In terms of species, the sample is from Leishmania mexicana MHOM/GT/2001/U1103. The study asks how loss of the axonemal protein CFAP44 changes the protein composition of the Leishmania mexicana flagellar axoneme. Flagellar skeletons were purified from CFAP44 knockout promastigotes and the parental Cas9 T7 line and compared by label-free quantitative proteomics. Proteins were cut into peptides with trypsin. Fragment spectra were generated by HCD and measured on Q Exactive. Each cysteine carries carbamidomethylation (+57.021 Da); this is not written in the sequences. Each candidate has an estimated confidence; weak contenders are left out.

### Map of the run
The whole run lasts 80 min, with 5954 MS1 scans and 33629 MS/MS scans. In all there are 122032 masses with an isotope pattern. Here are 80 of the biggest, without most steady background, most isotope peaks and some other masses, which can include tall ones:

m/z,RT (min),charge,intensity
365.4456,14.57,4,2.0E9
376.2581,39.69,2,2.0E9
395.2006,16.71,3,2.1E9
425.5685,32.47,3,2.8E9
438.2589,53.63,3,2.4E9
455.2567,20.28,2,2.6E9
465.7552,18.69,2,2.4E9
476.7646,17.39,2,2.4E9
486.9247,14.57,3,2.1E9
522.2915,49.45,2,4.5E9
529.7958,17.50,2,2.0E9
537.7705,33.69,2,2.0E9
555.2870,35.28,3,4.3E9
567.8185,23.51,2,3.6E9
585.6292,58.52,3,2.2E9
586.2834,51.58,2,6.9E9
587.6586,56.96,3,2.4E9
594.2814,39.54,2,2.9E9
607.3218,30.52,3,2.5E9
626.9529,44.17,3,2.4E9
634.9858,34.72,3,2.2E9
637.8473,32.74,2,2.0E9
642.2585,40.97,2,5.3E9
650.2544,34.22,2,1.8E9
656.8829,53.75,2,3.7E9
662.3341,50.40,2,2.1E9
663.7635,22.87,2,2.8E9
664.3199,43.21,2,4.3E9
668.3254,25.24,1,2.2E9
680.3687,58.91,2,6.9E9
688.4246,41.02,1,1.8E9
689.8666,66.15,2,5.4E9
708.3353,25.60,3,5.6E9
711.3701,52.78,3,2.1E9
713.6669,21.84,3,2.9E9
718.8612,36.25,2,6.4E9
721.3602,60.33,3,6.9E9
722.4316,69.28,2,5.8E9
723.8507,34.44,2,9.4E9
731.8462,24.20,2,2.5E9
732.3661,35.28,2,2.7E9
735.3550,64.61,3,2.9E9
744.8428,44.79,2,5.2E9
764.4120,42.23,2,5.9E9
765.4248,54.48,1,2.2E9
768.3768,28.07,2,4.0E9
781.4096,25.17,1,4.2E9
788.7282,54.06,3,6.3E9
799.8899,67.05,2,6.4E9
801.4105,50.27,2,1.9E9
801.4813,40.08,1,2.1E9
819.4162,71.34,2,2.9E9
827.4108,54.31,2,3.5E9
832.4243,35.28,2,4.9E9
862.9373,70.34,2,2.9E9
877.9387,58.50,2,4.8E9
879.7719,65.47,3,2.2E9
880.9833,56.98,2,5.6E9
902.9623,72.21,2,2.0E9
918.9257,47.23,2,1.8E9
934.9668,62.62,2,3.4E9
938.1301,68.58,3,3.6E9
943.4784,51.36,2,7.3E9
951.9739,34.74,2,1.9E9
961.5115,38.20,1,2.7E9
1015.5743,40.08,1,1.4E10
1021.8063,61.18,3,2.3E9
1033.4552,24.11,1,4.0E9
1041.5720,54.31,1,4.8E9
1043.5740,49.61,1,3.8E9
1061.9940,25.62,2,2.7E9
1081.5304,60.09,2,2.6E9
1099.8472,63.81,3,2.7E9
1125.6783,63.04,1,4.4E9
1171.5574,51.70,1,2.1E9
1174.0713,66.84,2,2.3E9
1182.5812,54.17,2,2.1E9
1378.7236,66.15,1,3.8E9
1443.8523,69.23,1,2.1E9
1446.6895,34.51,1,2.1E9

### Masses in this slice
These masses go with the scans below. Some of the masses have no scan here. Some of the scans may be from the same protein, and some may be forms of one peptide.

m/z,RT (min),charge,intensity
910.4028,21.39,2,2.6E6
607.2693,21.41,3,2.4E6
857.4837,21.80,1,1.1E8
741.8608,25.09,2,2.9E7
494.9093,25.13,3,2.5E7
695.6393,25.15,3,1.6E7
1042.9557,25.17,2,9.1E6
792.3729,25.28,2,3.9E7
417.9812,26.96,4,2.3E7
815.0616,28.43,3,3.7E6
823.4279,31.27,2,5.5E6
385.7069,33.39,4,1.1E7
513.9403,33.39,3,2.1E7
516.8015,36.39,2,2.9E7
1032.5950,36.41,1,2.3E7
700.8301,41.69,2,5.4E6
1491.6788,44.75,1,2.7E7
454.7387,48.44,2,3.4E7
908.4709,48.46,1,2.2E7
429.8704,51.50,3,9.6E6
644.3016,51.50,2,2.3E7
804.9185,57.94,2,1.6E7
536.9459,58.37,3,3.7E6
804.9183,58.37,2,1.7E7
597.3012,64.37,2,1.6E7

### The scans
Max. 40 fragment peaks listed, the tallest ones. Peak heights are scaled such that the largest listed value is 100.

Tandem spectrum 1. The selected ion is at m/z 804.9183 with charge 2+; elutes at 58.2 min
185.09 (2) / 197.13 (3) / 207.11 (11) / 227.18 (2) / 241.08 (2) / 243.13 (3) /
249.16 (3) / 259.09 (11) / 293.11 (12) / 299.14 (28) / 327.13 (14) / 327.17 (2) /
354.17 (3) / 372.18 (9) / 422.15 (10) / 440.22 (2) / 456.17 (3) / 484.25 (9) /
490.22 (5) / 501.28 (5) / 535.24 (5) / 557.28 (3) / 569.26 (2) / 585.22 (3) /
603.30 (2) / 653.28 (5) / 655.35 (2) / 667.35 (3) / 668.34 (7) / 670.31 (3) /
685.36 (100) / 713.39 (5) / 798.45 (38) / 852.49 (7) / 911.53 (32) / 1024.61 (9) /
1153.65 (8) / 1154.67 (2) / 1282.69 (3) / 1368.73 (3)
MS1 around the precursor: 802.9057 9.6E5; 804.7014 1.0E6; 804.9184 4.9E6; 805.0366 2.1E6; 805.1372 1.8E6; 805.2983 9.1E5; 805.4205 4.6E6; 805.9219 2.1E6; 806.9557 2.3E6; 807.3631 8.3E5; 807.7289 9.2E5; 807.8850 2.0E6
Candidate: YYEELLLPSPSAAR
Confidence in the match: near certain, 99%
Protein: EF-hand domain-containing protein (LMXM_33_2950, E9B584)
Peaks accounted for:
mz,ion
185.09,int. PS
227.18,int. LL
241.08,int. EE-H2O
243.13,int. EL
259.09,int. EE
293.11,int. YE
299.14,a2+
327.13,b2+
327.17,int. PSAA
354.17,int. EEL-H2O
372.18,int. EEL
422.15,int. YEE
456.17,b3+
484.25,y5-NH3+
501.28,y5+
535.24,int. YEEL
585.22,b4+
667.35,y7-H2O+
668.34,y7-NH3+
685.36,y7+
798.45,y8+
911.53,y9+
1024.61,y10+
1153.65,y11+
1282.69,y12+

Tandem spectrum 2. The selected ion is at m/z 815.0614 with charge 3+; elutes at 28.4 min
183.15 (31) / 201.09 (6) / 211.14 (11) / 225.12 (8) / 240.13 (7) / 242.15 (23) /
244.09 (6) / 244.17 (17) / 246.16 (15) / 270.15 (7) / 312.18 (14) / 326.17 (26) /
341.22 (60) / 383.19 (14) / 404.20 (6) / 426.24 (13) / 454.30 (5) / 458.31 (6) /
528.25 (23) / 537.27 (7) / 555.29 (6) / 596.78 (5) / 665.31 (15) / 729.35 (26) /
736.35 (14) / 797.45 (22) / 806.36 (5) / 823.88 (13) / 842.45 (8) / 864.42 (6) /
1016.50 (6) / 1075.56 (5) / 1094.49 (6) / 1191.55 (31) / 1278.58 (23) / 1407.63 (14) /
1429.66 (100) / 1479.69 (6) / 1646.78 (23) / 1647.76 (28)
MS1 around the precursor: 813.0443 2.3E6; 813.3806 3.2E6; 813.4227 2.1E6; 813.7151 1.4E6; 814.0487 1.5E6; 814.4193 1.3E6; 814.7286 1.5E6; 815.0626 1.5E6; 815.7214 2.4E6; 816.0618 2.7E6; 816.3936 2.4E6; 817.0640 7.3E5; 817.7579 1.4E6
Candidate: LQPIDGATPAAESPTEQAHSEHR isolated at M+1
Confidence in the match: near certain, 99%
Protein: Uncharacterized protein (LMXM_05_0730, E9AKH9)
Peaks accounted for:
mz,ion
225.12,b2-NH3+
240.13,int. PAA
242.15,b2+
244.09,int. DGA
270.15,int. ATP
312.18,y2+
326.17,int. PID
383.19,int. PIDG
528.25,y4+
665.31,y5+
736.35,y6+
823.88,y15++
864.42,y7+
1094.49,y9+
1191.55,y10+
1278.58,y11+
1407.63,y12+
1646.78,y15+

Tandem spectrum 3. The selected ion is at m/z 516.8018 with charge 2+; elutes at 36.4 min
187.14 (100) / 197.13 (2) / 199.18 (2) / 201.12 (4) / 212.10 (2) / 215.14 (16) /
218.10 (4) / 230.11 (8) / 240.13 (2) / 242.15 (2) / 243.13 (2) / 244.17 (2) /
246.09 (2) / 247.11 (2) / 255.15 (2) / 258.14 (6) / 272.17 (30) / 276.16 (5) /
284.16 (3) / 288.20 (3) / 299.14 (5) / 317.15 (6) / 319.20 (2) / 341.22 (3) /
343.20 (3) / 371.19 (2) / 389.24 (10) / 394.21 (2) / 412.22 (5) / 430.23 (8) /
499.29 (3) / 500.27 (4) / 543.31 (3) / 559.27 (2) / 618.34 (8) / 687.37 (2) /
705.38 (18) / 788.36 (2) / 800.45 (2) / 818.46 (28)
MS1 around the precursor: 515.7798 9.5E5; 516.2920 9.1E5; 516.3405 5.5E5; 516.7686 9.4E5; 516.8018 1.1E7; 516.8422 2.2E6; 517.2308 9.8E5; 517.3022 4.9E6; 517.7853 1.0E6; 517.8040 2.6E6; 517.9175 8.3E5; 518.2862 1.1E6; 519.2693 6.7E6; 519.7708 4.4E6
Candidate: TILSTQLEK
Confidence in the match: near certain, 99%
Protein: Uncharacterized protein (LMXM_05_0730, E9AKH9)
Peaks accounted for:
mz,ion
187.14,a2+
197.13,b2-H2O+
201.12,int. LS
212.10,int. TQ-H2O
215.14,b2+
230.11,int. TQ
242.15,int. QL
243.13,int. LE
258.14,y2-H2O+
276.16,y2+
299.14,int. STQ-H2O
317.15,int. STQ
343.20,int. TQL
371.19,int. QLE
389.24,y3+
430.23,int. LSTQ
499.29,y4-H2O+
500.27,y4-NH3+
618.34,y5+
687.37,y6-H2O+
705.38,y6+
800.45,y7-H2O+
818.46,y7+

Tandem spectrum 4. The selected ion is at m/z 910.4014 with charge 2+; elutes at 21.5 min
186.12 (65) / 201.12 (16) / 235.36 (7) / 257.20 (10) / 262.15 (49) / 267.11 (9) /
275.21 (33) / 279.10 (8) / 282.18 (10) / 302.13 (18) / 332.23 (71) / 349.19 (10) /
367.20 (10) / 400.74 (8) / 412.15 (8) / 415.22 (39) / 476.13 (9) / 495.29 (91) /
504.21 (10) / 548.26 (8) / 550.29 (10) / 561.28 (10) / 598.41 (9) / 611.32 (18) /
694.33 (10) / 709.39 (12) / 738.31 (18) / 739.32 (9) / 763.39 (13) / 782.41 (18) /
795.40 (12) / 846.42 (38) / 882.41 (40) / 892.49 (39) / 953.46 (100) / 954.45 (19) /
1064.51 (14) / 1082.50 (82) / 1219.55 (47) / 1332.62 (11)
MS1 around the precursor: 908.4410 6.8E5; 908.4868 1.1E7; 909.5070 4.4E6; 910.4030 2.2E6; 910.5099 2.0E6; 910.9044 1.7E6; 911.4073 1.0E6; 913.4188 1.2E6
Candidate: GAEDDLHEASTTTTESR
Confidence in the match: near certain, 99%
Protein: Uncharacterized protein (LMXM_05_0730, E9AKH9)
Peaks accounted for:
mz,ion
262.15,y2+
504.21,b10-H2O++
694.33,y6+
738.31,b7+
795.40,y7+
882.41,y8+
953.46,y9+
1082.50,y10+
1219.55,y11+
1332.62,y12+

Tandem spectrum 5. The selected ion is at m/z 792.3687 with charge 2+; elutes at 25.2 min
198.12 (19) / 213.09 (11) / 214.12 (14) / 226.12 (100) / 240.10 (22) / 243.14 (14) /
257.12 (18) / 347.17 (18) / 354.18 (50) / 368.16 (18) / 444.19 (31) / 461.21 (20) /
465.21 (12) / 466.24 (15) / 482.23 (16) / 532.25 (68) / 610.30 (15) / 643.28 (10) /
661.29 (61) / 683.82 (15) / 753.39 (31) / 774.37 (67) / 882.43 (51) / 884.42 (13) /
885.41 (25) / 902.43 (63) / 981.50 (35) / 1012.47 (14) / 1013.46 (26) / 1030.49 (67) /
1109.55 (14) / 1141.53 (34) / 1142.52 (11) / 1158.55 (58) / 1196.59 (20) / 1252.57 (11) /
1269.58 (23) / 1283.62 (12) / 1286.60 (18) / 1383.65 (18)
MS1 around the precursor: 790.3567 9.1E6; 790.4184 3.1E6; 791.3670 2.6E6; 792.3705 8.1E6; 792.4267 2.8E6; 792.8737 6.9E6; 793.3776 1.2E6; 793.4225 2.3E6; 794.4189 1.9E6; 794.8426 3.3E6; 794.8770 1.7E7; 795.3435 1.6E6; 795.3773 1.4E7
Candidate: ANDSSQVESTVYQR
Confidence in the match: near certain, 99%
Protein: Uncharacterized protein (LMXM_05_0730, E9AKH9)
Peaks accounted for:
mz,ion
466.24,y3+
753.39,y6+
882.43,y7+
981.50,y8+
1109.55,y9+
1196.59,y10+
1283.62,y11+

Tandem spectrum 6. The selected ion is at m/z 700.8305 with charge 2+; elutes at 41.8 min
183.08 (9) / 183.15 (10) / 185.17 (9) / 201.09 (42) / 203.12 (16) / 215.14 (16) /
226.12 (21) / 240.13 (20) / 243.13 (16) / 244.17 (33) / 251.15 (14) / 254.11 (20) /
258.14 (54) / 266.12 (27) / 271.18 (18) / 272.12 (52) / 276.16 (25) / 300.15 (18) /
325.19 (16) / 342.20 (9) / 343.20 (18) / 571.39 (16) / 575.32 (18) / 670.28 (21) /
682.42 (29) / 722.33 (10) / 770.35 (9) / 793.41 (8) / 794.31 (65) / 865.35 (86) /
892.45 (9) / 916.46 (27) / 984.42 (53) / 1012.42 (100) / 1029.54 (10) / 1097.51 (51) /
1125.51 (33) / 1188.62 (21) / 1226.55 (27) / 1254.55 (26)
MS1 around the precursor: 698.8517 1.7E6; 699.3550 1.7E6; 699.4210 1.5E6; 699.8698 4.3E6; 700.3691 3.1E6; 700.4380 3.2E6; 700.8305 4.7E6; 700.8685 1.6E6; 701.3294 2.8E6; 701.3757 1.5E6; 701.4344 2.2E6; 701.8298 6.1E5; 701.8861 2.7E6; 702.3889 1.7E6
Candidate: FMDREDAFLEK
Confidence in the match: very likely, 85%
Protein: Uncharacterized protein (LMXM_05_0730, E9AKH9)
Peaks accounted for:
mz,ion
258.14,y2-H2O+
276.16,y2+
794.31,b6+
865.35,b7+
984.42,a8+
1012.42,b8+
1097.51,a9+
1125.51,b9+
1226.55,a10+
1254.55,b10+

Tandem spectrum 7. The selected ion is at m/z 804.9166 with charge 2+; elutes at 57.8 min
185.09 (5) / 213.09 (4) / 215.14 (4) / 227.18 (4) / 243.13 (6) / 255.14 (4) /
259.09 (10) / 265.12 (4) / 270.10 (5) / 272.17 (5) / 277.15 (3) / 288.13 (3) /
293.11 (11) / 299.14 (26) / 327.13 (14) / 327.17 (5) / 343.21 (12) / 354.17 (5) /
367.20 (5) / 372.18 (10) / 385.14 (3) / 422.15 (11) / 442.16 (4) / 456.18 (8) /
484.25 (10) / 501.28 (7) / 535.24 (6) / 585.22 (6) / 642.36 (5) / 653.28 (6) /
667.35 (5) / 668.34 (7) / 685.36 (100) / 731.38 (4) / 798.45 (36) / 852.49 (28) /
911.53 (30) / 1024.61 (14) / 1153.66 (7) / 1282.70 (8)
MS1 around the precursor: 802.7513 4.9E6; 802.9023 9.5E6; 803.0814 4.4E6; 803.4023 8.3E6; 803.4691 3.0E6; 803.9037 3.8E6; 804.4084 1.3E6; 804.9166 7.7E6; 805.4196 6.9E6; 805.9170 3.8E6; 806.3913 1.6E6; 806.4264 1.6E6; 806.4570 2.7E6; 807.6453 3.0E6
Same precursor as scan 1 and at about the same time. The peaks in common include scan 1's b4+, y5+, y7+, y8+, y9+, y10+, y11+ and y12+.
Candidate: YYEELLLPSPSAAR
Confidence in the match: near certain, 99%
Protein: EF-hand domain-containing protein (LMXM_33_2950, E9B584)
Peaks accounted for:
mz,ion
185.09,int. PS
215.14,int. EL-CO
227.18,int. LL
243.13,int. EL
259.09,int. EE
265.12,int. YE-CO
293.11,int. YE
299.14,a2+
327.13,b2+
327.17,int. PSAA
354.17,int. EEL-H2O
372.18,int. EEL
422.15,int. YEE
456.18,b3+
484.25,y5-NH3+
501.28,y5+
535.24,int. YEEL
585.22,b4+
667.35,y7-H2O+
668.34,y7-NH3+
685.36,y7+
798.45,y8+
911.53,y9+
1024.61,y10+
1153.66,y11+
1282.70,y12+

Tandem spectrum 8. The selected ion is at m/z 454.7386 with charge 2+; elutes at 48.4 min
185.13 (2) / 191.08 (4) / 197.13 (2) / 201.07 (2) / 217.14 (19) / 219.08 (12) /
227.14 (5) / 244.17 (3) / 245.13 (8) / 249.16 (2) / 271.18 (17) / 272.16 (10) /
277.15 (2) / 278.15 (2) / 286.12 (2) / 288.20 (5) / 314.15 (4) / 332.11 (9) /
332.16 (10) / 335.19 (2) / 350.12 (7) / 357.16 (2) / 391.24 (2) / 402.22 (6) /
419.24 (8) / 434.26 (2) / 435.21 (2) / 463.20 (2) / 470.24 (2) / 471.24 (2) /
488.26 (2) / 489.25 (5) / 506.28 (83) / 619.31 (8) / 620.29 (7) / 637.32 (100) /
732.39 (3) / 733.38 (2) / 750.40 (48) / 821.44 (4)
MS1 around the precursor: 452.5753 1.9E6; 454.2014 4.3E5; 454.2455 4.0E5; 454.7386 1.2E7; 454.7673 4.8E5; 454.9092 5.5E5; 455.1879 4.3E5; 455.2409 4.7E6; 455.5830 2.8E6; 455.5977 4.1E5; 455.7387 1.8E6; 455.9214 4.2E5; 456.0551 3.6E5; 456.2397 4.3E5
Candidate: SALMSMIR
Confidence in the match: near certain, 99%
Protein: EF-hand domain-containing protein (LMXM_33_2950, E9B584)
Peaks accounted for:
mz,ion
185.13,int. AL
191.08,int. MS-CO
201.07,int. MS-H2O
217.14,int. LM-CO
219.08,int. MS
244.17,a3+
245.13,int. LM
271.18,y2-NH3+
272.16,b3+
288.20,y2+
314.15,int. LMS-H2O
332.11,int. MSM-H2O
332.16,int. LMS
350.12,int. MSM
402.22,y3-NH3+
419.24,y3+
463.20,int. LMSM
488.26,y4-H2O+
489.25,y4-NH3+
506.28,y4+
619.31,y5-H2O+
620.29,y5-NH3+
637.32,y5+
732.39,y6-H2O+
733.38,y6-NH3+
750.40,y6+
821.44,y7+

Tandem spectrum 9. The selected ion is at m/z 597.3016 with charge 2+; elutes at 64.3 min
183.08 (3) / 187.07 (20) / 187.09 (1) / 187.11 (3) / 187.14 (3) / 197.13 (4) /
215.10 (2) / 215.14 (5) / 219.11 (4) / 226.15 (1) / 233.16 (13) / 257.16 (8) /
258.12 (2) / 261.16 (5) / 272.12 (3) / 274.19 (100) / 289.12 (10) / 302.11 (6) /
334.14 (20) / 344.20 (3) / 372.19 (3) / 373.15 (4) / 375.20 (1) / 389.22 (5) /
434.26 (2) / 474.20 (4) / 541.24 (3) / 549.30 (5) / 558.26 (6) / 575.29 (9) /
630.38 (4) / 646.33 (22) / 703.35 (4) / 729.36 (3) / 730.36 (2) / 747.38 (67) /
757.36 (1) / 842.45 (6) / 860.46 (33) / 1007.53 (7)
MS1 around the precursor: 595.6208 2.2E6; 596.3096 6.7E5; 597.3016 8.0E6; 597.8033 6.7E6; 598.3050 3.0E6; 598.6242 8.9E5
Candidate: DAFLTAWDVR
Confidence in the match: near certain, 99%
Protein: EF-hand domain-containing protein (LMXM_33_2950, E9B584)
Peaks accounted for:
mz,ion
187.07,b2+
187.11,int. DV-CO
187.14,int. LT-CO
197.13,int. LT-H2O
215.10,int. DV
215.14,int. LT
219.11,int. AF
233.16,int. FL-CO
257.16,y2-NH3+
258.12,int. AW
261.16,int. FL
274.19,y2+
302.11,int. WD
334.14,b3+
372.19,y3-NH3+
373.15,int. AWD
389.22,y3+
474.20,int. TAWD
558.26,y4-NH3+
575.29,y4+
646.33,y5+
729.36,y6-H2O+
730.36,y6-NH3+
747.38,y6+
842.45,y7-H2O+
860.46,y7+
1007.53,y8+

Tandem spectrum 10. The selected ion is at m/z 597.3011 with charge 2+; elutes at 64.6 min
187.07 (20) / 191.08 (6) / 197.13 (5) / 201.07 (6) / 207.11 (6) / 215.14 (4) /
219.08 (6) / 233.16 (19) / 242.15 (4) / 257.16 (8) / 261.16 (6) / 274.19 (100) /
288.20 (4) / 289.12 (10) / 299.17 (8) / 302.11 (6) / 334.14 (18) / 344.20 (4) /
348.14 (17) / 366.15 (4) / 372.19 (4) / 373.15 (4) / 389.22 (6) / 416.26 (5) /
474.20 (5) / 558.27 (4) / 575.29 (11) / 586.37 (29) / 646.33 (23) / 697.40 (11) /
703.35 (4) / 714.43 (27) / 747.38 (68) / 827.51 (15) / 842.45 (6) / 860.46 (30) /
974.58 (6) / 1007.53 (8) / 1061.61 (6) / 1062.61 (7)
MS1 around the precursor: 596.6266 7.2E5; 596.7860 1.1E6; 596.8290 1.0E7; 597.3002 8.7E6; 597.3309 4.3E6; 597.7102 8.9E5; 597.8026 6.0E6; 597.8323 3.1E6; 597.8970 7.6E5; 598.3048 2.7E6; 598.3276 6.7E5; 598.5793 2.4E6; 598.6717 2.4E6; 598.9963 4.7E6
Same precursor as scan 9 and at about the same time. Recurring here: that scan's b3+, y2+, y3+, y4+, y5+, y6+, y7+ and y8+.
Candidate: DAFLTAWDVR
Confidence in the match: near certain, 99%
Protein: EF-hand domain-containing protein (LMXM_33_2950, E9B584)
Peaks accounted for:
mz,ion
187.07,b2+
197.13,int. LT-H2O
215.14,int. LT
233.16,int. FL-CO
257.16,y2-NH3+
261.16,int. FL
274.19,y2+
302.11,int. WD
334.14,b3+
372.19,y3-NH3+
373.15,int. AWD
389.22,y3+
474.20,int. TAWD
558.27,y4-NH3+
575.29,y4+
646.33,y5+
747.38,y6+
842.45,y7-H2O+
860.46,y7+
1007.53,y8+
Looks chimeric with: MSFLQGIQLR (2+), giving b2+ 219.08, y2+ 288.20, b3+ 366.15, y3+ 416.26, y5+ 586.37, y6+ 714.43, y7+ 827.51, y8+ 974.58, y9+ 1061.61

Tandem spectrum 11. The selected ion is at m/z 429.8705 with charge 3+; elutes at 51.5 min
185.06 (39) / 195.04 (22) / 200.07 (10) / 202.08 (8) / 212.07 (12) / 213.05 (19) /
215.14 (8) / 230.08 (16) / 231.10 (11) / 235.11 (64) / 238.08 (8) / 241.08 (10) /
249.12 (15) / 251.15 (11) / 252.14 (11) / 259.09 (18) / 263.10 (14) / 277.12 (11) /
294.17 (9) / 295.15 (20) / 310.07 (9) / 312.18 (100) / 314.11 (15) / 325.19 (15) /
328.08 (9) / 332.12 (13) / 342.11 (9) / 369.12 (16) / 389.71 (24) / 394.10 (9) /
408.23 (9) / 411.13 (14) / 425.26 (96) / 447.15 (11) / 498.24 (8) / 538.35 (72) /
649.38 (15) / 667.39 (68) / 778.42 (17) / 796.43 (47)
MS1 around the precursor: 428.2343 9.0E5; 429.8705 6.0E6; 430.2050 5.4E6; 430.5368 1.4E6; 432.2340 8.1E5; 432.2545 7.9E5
Candidate: DNDFEELLHR
Confidence in the match: near certain, 99%
Protein: EF-hand domain-containing protein (LMXM_33_2950, E9B584)
Peaks accounted for:
mz,ion
202.08,a2+
212.07,b2-H2O+
213.05,b2-NH3+
230.08,b2+
231.10,int. EE-CO
235.11,int. DF-CO
241.08,int. EE-H2O
249.12,int. FE-CO
251.15,int. LH
259.09,int. EE
263.10,int. DF
277.12,int. FE
294.17,y2-H2O+
295.15,y2-NH3+
312.18,y2+
325.19,y5-H2O++
328.08,b3-NH3+
389.71,y6-H2O++
408.23,y3-NH3+
425.26,y3+
538.35,y4+
649.38,y5-H2O+
667.39,y5+
778.42,y6-H2O+
796.43,y6+

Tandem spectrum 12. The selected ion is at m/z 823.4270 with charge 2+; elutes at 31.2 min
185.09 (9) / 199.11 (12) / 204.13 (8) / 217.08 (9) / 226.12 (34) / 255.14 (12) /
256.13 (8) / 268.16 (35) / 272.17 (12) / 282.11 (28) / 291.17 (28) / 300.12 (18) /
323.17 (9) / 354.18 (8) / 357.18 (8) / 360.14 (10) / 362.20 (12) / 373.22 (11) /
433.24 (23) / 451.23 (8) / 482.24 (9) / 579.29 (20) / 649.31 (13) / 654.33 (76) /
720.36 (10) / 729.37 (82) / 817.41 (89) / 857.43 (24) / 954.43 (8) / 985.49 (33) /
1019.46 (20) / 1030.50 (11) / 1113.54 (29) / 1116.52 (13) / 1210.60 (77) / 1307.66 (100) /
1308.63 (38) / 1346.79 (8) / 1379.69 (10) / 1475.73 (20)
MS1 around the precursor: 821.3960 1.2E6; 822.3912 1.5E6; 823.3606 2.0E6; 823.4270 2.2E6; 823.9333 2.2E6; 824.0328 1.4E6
Candidate: AVPAPPQQQPQMTPR
Confidence in the match: near certain, 99%
Protein: Uncharacterized protein (LMXM_05_0730, E9AKH9)
Peaks accounted for:
mz,ion
199.11,int. TP
226.12,int. PQ
255.14,y2-NH3+
268.16,b3+
272.17,y2+
323.17,int. PPQ
354.18,int. PQQ
373.22,y3+
451.23,int. PPQQ
482.24,int. PQQQ
579.29,int. PPQQQ
654.33,y11++
729.37,y6+
857.43,y7+
985.49,y8+
1113.54,y9+
1210.60,y10+
1307.66,y11+
1475.73,y13+

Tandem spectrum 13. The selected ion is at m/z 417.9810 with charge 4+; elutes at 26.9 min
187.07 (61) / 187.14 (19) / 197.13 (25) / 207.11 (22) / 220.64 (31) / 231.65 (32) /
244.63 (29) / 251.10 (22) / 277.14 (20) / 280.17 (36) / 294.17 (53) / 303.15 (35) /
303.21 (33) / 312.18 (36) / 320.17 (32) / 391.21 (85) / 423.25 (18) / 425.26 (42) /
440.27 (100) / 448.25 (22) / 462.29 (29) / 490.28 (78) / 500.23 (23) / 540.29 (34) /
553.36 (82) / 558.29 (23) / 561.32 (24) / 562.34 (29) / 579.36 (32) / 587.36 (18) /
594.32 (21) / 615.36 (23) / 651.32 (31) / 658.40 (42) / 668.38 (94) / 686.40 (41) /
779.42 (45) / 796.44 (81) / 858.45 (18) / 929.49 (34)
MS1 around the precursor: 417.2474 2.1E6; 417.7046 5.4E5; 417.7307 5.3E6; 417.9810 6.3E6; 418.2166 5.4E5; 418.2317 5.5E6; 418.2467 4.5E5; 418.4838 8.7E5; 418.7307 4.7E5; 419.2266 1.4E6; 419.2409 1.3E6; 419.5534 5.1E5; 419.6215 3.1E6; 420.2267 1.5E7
Candidate: DAAYRVPVQDLHRK isolated at M+1
Confidence in the match: near certain, 99%
Protein: EF-hand domain-containing protein (LMXM_33_2950, E9B584)
Peaks accounted for:
mz,ion
187.07,b2+
220.64,y3++
303.21,y2+
391.21,int. AYR
423.25,y3-NH3+
440.27,y3+
448.25,y7++
490.28,int. AYRV
553.36,y4+
615.36,y10-H2O++
668.38,y5+
779.42,y6-NH3+
796.44,y6+

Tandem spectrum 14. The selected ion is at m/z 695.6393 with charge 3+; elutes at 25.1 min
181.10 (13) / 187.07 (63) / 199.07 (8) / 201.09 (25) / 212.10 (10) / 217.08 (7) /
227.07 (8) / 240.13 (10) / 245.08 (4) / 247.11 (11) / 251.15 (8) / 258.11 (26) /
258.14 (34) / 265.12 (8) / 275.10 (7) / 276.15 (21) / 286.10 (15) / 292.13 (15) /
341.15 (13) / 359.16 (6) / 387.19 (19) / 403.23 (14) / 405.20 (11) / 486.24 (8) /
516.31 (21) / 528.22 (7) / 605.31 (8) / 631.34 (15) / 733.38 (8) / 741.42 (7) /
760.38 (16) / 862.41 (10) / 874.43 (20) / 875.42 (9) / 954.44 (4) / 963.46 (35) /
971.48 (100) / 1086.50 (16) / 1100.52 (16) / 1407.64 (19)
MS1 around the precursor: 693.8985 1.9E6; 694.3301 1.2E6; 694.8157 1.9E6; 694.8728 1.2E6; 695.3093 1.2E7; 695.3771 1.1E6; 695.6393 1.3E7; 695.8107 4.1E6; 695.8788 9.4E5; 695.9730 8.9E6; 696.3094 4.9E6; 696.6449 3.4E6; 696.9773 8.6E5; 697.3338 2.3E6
Candidate: GEAEYQGSYHTEQSLEEK
Confidence in the match: near certain, 99%
Protein: EF-hand domain-containing protein (LMXM_33_2950, E9B584)
Peaks accounted for:
mz,ion
187.07,b2+
258.11,b3+
258.14,y2-H2O+
276.15,y2+
341.15,int. TEQ-H2O
359.16,int. TEQ
387.19,y3-H2O+
405.20,y3+
605.31,y5+
733.38,y6+
862.41,y7+
963.46,y8+
1100.52,y9+
1407.64,y12+

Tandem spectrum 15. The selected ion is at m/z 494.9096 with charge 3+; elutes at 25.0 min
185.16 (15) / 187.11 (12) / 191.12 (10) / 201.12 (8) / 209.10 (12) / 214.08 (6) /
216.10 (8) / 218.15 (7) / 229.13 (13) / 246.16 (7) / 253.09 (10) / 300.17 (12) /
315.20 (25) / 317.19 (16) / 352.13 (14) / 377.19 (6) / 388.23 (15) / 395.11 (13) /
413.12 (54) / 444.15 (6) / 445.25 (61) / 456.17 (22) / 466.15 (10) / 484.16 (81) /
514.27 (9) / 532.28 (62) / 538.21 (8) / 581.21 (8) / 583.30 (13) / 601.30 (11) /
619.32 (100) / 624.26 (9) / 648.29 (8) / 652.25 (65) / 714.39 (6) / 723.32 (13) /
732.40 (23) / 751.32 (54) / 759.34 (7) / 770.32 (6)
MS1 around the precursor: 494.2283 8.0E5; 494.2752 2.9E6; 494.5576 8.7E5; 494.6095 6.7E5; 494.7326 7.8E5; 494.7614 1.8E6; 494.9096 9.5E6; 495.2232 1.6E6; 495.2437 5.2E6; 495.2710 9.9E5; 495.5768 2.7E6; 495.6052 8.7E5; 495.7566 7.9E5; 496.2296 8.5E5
Candidate: CDHAPAVLSSGAAAR
Confidence in the match: near certain, 99%
Protein: EF-hand domain-containing protein (LMXM_33_2950, E9B584)
Peaks accounted for:
mz,ion
201.12,int. LS
209.10,int. HA
216.10,int. SGA
229.13,y2-NH3+
246.16,y2+
253.09,int. DH
300.17,y3-NH3+
317.19,y3+
377.19,int. HAPA
388.23,y4+
395.11,b3-H2O+
413.12,b3+
445.25,y5+
456.17,a4+
466.15,b4-H2O+
484.16,b4+
514.27,y6-H2O+
532.28,y6+
581.21,b5+
601.30,y7-H2O+
619.32,y7+
624.26,a6+
652.25,b6+
714.39,y8-H2O+
723.32,a7+
732.40,y8+
751.32,b7+

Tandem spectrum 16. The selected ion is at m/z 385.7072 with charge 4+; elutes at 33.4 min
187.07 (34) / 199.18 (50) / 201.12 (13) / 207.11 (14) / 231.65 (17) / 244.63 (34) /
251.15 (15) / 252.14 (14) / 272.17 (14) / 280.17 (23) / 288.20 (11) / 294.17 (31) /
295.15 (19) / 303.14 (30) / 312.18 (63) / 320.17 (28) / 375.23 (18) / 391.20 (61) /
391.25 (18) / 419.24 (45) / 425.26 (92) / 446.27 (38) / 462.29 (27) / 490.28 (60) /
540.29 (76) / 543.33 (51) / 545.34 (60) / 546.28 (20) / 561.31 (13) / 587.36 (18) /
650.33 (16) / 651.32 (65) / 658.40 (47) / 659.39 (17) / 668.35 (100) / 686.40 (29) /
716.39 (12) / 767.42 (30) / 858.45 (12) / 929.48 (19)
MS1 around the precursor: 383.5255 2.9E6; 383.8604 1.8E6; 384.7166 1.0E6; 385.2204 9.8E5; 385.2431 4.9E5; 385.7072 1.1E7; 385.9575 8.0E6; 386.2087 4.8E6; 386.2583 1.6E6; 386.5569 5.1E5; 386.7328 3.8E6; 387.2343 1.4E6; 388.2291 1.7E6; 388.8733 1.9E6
Candidate: DAAYRVPVQDLHR
Confidence in the match: near certain, 99%
Protein: EF-hand domain-containing protein (LMXM_33_2950, E9B584)
Peaks accounted for:
mz,ion
187.07,b2+
294.17,y2-H2O+
295.15,y2-NH3+
312.18,y2+
419.24,int. YRV
425.26,y3+
490.28,int. AYRV
540.29,y4+
650.33,y5-H2O+
651.32,y5-NH3+
668.35,y5+
767.42,y6+

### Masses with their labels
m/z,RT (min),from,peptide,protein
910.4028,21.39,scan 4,GAEDDLHEASTTTTESR,Uncharacterized protein (E9AKH9)
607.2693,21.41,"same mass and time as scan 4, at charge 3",GAEDDLHEASTTTTESR,Uncharacterized protein (E9AKH9)
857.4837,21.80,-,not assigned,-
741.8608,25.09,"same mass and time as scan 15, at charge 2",CDHAPAVLSSGAAAR,EF-hand domain-containing protein (E9B584)
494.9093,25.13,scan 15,CDHAPAVLSSGAAAR,EF-hand domain-containing protein (E9B584)
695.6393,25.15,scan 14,GEAEYQGSYHTEQSLEEK,EF-hand domain-containing protein (E9B584)
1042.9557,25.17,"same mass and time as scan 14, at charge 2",GEAEYQGSYHTEQSLEEK,EF-hand domain-containing protein (E9B584)
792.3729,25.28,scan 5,ANDSSQVESTVYQR,Uncharacterized protein (E9AKH9)
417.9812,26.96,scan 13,DAAYRVPVQDLHRK isolated at M+1,EF-hand domain-containing protein (E9B584)
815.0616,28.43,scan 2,LQPIDGATPAAESPTEQAHSEHR isolated at M+1,Uncharacterized protein (E9AKH9)
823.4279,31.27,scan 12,AVPAPPQQQPQMTPR,Uncharacterized protein (E9AKH9)
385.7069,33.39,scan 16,DAAYRVPVQDLHR,EF-hand domain-containing protein (E9B584)
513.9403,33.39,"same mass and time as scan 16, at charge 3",DAAYRVPVQDLHR,EF-hand domain-containing protein (E9B584)
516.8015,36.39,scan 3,TILSTQLEK,Uncharacterized protein (E9AKH9)
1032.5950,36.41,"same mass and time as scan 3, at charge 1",TILSTQLEK,Uncharacterized protein (E9AKH9)
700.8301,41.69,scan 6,FMDREDAFLEK,Uncharacterized protein (E9AKH9)
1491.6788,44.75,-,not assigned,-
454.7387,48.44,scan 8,SALMSMIR,EF-hand domain-containing protein (E9B584)
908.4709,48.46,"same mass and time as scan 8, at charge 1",SALMSMIR,EF-hand domain-containing protein (E9B584)
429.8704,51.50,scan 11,DNDFEELLHR,EF-hand domain-containing protein (E9B584)
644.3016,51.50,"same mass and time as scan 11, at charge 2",DNDFEELLHR,EF-hand domain-containing protein (E9B584)
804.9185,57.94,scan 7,YYEELLLPSPSAAR,EF-hand domain-containing protein (E9B584)
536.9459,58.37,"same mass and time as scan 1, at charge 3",YYEELLLPSPSAAR,EF-hand domain-containing protein (E9B584)
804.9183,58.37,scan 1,YYEELLLPSPSAAR,EF-hand domain-containing protein (E9B584)
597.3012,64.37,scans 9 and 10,DAFLTAWDVR,EF-hand domain-containing protein (E9B584)

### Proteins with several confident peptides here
- Scans 1, 7, 8, 9, 10, 11, 13, 14, 15 and 16: 8 peptides of EF-hand domain-containing protein (LMXM_33_2950, E9B584). These scans cover residues 215-232, 243-265, 319-332, 348-361, 371-380 and 406-415 of its 422 residues.
- Scans 2, 3, 4, 5, 6 and 12: 6 peptides of Uncharacterized protein (LMXM_05_0730, E9AKH9). These scans cover residues 80-102, 121-135, 148-164, 550-563, 585-595 and 656-664 of its 725 residues.